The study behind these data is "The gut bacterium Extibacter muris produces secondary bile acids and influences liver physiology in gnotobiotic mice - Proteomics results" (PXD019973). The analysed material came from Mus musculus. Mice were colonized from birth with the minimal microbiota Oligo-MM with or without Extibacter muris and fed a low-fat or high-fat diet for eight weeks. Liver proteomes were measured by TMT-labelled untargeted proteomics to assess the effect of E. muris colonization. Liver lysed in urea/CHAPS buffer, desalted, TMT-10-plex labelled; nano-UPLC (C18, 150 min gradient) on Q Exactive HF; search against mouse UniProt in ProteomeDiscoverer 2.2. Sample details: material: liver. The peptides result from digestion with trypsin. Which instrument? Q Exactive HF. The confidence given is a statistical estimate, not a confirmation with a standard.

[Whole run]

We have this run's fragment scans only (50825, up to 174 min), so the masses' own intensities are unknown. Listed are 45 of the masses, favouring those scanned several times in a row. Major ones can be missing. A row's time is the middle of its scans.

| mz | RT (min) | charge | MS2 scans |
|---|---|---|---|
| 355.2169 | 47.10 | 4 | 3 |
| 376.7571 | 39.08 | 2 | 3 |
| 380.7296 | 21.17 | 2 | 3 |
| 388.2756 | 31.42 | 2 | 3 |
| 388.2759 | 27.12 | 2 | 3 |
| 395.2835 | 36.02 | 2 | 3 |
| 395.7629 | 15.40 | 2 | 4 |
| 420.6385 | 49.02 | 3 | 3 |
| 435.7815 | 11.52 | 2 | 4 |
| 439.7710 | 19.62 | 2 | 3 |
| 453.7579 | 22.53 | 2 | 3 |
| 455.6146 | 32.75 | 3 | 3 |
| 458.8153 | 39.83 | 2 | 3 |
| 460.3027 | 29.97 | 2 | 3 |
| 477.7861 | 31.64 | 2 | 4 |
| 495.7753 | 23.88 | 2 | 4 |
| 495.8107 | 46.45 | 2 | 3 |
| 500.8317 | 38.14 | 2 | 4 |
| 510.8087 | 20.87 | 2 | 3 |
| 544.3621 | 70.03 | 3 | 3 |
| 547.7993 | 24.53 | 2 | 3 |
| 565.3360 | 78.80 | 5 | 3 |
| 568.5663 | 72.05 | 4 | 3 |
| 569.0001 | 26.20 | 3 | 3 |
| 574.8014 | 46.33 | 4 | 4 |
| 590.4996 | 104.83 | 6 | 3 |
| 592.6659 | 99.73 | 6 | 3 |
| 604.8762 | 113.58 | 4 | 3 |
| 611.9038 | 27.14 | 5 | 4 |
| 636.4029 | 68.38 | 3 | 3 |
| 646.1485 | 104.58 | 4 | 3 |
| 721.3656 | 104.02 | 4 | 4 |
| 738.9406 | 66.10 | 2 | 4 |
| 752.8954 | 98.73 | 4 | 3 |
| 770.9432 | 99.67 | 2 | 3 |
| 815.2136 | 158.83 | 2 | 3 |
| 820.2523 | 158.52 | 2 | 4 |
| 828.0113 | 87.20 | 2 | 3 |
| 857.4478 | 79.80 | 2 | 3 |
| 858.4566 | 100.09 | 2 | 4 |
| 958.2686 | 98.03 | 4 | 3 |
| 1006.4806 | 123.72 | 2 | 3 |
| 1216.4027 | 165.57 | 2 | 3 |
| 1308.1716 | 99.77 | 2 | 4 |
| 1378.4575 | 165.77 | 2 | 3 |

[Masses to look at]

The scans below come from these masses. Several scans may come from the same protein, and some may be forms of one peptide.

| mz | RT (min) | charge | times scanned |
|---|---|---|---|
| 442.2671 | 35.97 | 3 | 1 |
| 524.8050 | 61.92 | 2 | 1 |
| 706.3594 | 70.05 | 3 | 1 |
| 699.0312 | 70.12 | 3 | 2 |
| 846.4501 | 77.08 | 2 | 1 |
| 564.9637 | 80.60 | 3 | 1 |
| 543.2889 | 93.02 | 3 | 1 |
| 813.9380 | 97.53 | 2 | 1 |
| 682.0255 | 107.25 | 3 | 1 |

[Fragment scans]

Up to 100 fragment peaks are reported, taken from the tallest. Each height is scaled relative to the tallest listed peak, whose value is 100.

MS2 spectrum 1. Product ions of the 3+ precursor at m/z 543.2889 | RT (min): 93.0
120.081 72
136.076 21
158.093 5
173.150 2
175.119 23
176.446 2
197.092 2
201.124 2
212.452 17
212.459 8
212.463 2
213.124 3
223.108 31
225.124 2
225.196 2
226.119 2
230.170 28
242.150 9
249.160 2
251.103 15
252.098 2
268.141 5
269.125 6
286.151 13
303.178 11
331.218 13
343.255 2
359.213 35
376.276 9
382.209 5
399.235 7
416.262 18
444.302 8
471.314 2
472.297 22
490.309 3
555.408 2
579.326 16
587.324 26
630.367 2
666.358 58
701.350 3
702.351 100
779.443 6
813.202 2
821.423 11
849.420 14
Hits:
#1 (+229.16)-ELN(+0.98)DFISYLQR, near certain
Ion assignments: 175.12: y1, 303.18: y2, 416.26: y3, 579.33: y4, 666.36: y5, 779.44: y6, 359.21: b1, 472.30: b2, 587.32: b3, 702.35: b4, 849.42: b5, 158.09: y1-NH3, 286.15: y2-NH3, 399.24: y3-NH3, 331.22: a1, 444.30: a2, 821.42: a5, 201.12: int(IS), 223.11: int(SY-CO), 242.15: int(LQ), 251.10: int(SY), 120.08: imm F, 136.08: imm Y, 230.17: whole tag

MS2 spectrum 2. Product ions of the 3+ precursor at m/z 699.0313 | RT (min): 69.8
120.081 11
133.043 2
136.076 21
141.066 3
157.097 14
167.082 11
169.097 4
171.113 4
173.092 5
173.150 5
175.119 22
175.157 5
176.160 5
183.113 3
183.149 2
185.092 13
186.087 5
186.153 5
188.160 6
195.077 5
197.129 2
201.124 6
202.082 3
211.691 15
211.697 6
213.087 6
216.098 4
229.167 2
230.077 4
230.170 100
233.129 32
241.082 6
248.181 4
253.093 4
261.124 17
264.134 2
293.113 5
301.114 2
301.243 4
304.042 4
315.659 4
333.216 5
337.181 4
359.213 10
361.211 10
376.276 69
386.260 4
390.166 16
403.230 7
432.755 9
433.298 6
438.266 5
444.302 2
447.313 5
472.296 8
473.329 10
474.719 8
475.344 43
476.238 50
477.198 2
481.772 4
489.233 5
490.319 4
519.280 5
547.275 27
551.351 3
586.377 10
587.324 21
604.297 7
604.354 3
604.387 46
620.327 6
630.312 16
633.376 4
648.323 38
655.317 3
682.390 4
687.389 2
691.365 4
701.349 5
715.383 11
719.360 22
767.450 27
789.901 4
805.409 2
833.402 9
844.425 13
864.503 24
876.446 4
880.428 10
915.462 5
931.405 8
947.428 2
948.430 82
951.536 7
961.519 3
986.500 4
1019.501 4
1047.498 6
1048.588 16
Hits:
#1 (+229.16)-MDATANDVPSPYEVK(+229.16), near certain
Ion assignments: 376.28: y1, 475.34: y2, 604.39: y3, 767.45: y4, 864.50: y5, 432.76: y5^2, 951.54: y6, 1048.59: y7, 361.21: b1, 476.24: b2, 547.28: b3, 648.32: b4, 719.36: b5, 833.40: b6, 948.43: b7, 1047.50: b8, 586.38: y3-H2O, 715.38: y11-H2O^2, 630.31: b4-H2O, 701.35: b5-H2O, 931.41: b7-NH3, 333.22: a1, 519.28: a3, 620.33: a4, 691.37: a5, 805.41: a6, 1019.50: a8, 157.10: int(PS-CO), 167.08: int(PS-H2O), 173.09: int(AT), 185.09: int(PS), 186.09: int(AN), 197.13: int(VP), 202.08: int(ND-CO), 230.08: int(ND), 233.13: int(PY-CO), 261.12: int(PY), 293.11: int(YE), 301.11: int(AND), 390.17: int(PYE), 477.20: int(SPYE), 489.23: int(PYEV), 136.08: imm Y, 230.17: whole tag
Probable co-eluting peptide: (+229.16)-EIDQEAAVEVSQLRDPQHDLDR, charge 4, m/z 698.86; its peaks: 175.12: y1, 403.23: y3, 472.30: b2, 587.32: b3, 655.32: y5, 844.43: b5, 880.43: y7, 915.46: b6, 986.50: b7

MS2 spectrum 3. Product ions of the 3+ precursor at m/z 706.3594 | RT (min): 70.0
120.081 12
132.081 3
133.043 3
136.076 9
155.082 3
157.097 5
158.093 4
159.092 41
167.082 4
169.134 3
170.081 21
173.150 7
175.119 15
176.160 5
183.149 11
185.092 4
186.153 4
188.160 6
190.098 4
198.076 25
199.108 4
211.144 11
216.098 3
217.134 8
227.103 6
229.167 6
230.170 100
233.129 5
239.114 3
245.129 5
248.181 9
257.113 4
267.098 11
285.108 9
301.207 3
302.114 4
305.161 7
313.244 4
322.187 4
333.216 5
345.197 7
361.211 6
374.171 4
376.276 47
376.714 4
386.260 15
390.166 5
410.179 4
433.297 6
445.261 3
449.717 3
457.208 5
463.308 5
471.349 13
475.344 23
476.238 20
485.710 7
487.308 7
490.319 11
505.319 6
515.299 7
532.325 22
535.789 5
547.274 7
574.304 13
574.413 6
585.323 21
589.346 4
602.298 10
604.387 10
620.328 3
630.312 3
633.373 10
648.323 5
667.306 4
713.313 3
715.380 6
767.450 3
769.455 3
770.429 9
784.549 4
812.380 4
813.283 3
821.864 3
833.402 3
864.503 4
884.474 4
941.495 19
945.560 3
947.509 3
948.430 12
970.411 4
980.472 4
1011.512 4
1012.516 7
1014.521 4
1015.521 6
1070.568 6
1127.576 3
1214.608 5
Hits: no reliable match

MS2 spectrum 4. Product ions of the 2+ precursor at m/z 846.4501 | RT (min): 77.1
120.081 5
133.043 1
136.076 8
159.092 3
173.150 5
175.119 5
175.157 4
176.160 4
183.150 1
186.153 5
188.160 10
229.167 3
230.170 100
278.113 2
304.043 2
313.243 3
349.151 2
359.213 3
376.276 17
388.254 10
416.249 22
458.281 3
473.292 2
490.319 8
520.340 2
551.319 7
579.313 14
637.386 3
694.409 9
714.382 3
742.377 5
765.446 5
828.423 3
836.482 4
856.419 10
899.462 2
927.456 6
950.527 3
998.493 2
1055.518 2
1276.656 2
Hits:
#1 (+229.16)-WYYNAAGFNK(+229.16), near certain
Ion assignments: 376.28: y1, 490.32: y2, 637.39: y3, 694.41: y4, 765.45: y5, 836.48: y6, 950.53: y7, 1276.66: y9, 416.25: b1, 579.31: b2, 742.38: b3, 856.42: b4, 927.46: b5, 998.49: b6, 1055.52: b7, 473.29: y2-NH3, 388.25: a1, 551.32: a2, 714.38: a3, 828.42: a4, 899.46: a5, 278.11: int(YN), 349.15: int(YNA), 120.08: imm F, 136.08: imm Y, 159.09: imm W, 230.17: whole tag

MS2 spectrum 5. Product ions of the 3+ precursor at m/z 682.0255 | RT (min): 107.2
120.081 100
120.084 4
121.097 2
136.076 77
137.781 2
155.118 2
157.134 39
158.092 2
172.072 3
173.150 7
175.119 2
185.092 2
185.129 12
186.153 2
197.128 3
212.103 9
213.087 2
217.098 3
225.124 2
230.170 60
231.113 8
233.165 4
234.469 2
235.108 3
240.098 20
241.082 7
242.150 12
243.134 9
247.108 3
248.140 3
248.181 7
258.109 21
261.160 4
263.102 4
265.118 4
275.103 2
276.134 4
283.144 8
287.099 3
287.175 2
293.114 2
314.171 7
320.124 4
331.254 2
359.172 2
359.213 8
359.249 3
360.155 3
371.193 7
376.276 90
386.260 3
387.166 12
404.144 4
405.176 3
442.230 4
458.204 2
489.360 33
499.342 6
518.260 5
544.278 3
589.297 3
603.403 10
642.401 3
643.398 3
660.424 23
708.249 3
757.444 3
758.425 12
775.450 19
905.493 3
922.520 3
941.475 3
Hits:
#1 ALEQFLQEYFDGNLK(+229.16), near certain
Ion assignments: 376.28: y1, 489.36: y2, 603.40: y3, 660.42: y4, 775.45: y5, 922.52: y6, 185.13: b2, 314.17: b3, 442.23: b4, 589.30: b5, 359.25: y1-NH3, 643.40: y4-NH3, 757.44: y5-H2O, 758.43: y5-NH3, 905.49: y6-NH3, 941.48: b8-H2O, 157.13: a2, 172.07: int(GN), 225.12: int(LE-H2O), 233.17: int(FL-CO), 235.11: int(FD-CO), 240.10: int(EQ-H2O), 242.15: int(LQ), 243.13: int(LE), 248.14: int(QF-CO), 258.11: int(EQ), 261.16: int(FL), 263.10: int(FD), 265.12: int(EY-CO), 275.10: int(EY-H2O), 276.13: int(QF), 287.10: int(DGN), 293.11: int(EY), 320.12: int(FDG), 371.19: int(LEQ), 387.17: int(EQF-H2O), 405.18: int(EQF), 518.26: int(LEQF), 120.08: imm F, 136.08: imm Y, 230.17: whole tag

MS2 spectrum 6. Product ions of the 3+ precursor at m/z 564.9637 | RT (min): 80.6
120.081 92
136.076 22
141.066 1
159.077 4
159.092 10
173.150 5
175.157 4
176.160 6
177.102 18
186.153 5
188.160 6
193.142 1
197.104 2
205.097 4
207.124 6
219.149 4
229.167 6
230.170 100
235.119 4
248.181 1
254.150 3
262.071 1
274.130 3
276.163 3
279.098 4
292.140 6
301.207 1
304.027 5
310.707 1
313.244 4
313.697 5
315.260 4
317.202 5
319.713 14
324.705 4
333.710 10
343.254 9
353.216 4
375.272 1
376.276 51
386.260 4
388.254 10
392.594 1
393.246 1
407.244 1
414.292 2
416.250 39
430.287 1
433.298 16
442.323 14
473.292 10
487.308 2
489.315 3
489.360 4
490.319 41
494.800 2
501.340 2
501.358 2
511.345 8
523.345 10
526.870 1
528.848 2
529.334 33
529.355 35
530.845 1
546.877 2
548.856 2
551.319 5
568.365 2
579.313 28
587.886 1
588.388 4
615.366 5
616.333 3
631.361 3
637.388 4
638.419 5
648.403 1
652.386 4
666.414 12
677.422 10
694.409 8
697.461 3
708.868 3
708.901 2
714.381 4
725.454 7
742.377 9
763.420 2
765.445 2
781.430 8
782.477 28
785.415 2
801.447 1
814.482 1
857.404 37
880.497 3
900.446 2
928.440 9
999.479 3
Against scan 4, the neutral mass is about 0.98 Da heavier. Shared peaks include scan 4's b1, b2, b3, y1, y2, y3, y4 and y5. Shifted by that mass: scan 4's b4 to 857.40, b5 to 928.44, b6 to 999.48.
Hits:
#1 (+229.16)-WYYN(+0.98)AAGFNK(+229.16), near certain
Ion assignments: 376.28: y1, 490.32: y2, 637.39: y3, 694.41: y4, 765.45: y5, 416.25: b1, 579.31: b2, 742.38: b3, 857.40: b4, 928.44: b5, 999.48: b6, 473.29: y2-NH3, 388.25: a1, 551.32: a2, 714.38: a3, 900.45: a5, 177.10: int(GF-CO), 205.10: int(GF), 279.10: int(YN(+0.98)), 120.08: imm F, 136.08: imm Y, 159.09: imm W, 230.17: whole tag

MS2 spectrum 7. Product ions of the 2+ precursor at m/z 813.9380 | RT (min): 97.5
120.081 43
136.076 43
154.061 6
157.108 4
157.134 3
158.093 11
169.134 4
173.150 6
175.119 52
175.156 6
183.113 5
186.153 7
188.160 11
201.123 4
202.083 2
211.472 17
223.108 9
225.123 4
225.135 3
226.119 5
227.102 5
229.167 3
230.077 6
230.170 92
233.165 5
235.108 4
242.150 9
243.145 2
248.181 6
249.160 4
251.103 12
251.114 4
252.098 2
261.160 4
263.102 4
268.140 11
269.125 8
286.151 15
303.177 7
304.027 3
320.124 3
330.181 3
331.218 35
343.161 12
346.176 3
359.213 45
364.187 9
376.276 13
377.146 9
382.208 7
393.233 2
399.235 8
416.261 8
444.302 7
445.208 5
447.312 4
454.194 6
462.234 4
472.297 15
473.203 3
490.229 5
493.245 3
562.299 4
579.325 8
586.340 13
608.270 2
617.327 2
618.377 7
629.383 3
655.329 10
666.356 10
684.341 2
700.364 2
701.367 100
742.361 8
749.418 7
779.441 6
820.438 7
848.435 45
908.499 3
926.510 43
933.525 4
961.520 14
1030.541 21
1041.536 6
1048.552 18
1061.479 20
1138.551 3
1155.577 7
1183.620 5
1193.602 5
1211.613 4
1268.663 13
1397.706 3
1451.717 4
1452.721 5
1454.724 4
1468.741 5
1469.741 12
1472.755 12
Relative to scan 1, this peptide measures about 0.98 Da lighter. The peaks in common include scan 1's b1, b2, y1, y2, y3, y4, y5 and y6. Shifted by that mass: that scan's b3 to 586.34, b4 to 701.37, b5 to 848.44.
Hits:
#1 (+229.16)-ELNDFISYLQR, near certain
Ion assignments: 175.12: y1, 303.18: y2, 416.26: y3, 579.33: y4, 666.36: y5, 779.44: y6, 926.51: y7, 1041.54: y8, 1155.58: y9, 1268.66: y10, 359.21: b1, 472.30: b2, 586.34: b3, 701.37: b4, 848.44: b5, 961.52: b6, 1048.55: b7, 1211.61: b8, 157.11: y1-H2O, 158.09: y1-NH3, 286.15: y2-NH3, 399.24: y3-NH3, 562.30: y4-NH3, 908.50: y7-H2O, 1138.55: y9-NH3, 684.34: b4-NH3, 1030.54: b7-H2O, 1193.60: b8-H2O, 331.22: a1, 444.30: a2, 820.44: a5, 933.53: a6, 1183.62: a8, 183.11: int(IS-H2O), 201.12: int(IS), 202.08: int(ND-CO), 223.11: int(SY-CO), 230.08: int(ND), 233.17: int(FI-CO), 235.11: int(DF-CO), 242.15: int(LQ), 251.10: int(SY), 261.16: int(FI), 263.10: int(DF), 343.16: int(LND), 346.18: int(ISY-H2O), 364.19: int(ISY), 377.15: int(NDF), 490.23: int(LNDF), 120.08: imm F, 136.08: imm Y, 230.17: whole tag
Probable co-eluting peptide: (+229.16)-YFDSFGDLSSASAIMGNAK(+229.16), charge 3, m/z 813.75; its peaks: 376.28: y1, 447.31: y2, 618.38: y4, 655.33: b3, 742.36: b4, 749.42: y5, 1061.48: b7

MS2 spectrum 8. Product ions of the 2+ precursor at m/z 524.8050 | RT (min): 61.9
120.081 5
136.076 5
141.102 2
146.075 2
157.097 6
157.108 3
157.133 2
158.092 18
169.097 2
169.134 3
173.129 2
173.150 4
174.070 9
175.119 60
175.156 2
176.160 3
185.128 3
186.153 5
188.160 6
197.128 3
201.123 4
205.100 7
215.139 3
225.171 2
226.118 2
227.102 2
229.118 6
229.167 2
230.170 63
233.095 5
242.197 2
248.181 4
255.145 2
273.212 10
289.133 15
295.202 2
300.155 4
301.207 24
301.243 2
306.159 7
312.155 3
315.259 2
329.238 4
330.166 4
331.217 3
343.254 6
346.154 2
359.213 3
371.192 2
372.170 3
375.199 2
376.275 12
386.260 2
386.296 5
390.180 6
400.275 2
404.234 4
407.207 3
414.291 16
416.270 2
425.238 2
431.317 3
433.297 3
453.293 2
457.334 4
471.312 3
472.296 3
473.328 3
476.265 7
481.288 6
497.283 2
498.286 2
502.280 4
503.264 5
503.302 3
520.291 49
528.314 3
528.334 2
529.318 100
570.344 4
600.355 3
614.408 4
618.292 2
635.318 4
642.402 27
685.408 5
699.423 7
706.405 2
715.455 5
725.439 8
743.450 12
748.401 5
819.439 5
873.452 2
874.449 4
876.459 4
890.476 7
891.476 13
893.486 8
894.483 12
Hits:
#1 (+229.16)-ALDLTMR, near certain
Ion assignments: 175.12: y1, 306.16: y2, 407.21: y3, 520.29: y4, 635.32: y5, 748.40: y6, 301.21: b1, 414.29: b2, 529.32: b3, 642.40: b4, 743.45: b5, 157.11: y1-H2O, 158.09: y1-NH3, 289.13: y2-NH3, 390.18: y3-NH3, 502.28: y4-H2O, 503.26: y4-NH3, 618.29: y5-NH3, 725.44: b5-H2O, 273.21: a1, 386.30: a2, 614.41: a4, 715.46: a5, 197.13: int(LT-H2O), 201.12: int(LD-CO), 205.10: int(TM-CO), 215.14: int(LT), 229.12: int(LD), 233.10: int(TM), 312.16: int(DLT-H2O), 330.17: int(DLT), 230.17: whole tag

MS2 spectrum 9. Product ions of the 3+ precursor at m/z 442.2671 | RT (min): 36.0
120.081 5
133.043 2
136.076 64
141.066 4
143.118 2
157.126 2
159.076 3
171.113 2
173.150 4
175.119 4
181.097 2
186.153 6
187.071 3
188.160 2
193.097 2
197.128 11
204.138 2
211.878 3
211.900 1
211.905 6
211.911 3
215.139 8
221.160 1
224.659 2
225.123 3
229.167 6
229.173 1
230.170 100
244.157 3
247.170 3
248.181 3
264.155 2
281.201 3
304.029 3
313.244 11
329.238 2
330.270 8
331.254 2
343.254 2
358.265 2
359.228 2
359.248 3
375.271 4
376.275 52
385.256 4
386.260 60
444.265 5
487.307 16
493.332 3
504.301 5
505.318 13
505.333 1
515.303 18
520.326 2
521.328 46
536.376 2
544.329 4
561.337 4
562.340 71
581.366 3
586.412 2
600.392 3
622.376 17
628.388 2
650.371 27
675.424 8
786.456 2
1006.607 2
Hits:
#1 YK(+229.16)ELGEK(+229.16), near certain
Ion assignments: 376.28: y1, 505.32: y2, 562.34: y3, 675.42: y4, 581.37: y6^2, 521.33: b2, 650.37: b3, 358.27: y1-H2O, 359.25: y1-NH3, 487.31: y2-H2O, 244.16: y2-H2O^2, 544.33: y3-H2O, 786.46: y5-H2O, 504.30: b2-NH3, 493.33: a2, 622.38: a3, 143.12: int(LG-CO), 159.08: int(GE-CO), 171.11: int(LG), 187.07: int(GE), 600.39: int(K(+229.16)EL), 136.08: imm Y, 230.17: whole tag

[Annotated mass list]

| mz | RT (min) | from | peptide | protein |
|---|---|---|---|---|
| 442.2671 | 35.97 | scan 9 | YK(+229.16)ELGEK(+229.16) | Pdia3 |
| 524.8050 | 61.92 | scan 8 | (+229.16)-ALDLTMR | Uqcrb |
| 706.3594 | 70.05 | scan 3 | unknown | - |
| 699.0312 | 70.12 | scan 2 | (+229.16)-MDATANDVPSPYEVK(+229.16) | Pdia3 |
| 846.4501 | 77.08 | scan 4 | (+229.16)-WYYNAAGFNK(+229.16) | Uqcrb |
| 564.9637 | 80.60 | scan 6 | (+229.16)-WYYN(+0.98)AAGFNK(+229.16) | Uqcrb |
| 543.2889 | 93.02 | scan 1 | (+229.16)-ELN(+0.98)DFISYLQR | Pdia3 |
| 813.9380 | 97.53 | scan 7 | (+229.16)-ELNDFISYLQR | Pdia3 |
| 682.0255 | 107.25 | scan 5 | ALEQFLQEYFDGNLK(+229.16) | Pdia3 |

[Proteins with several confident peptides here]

- Scans 1, 2, 5, 7 and 9: 4 peptides of Protein disulfide-isomerase A3 (Pdia3, P27773). These scans cover residues 348-362, 416-422, 434-448 and 472-482 of its 505 residues.
- Scans 4, 6 and 8: 2 peptides of Cytochrome b-c1 complex subunit 7 (Uqcrb, Q9D855). These scans cover residues 20-29 and 66-72 of its 111 residues.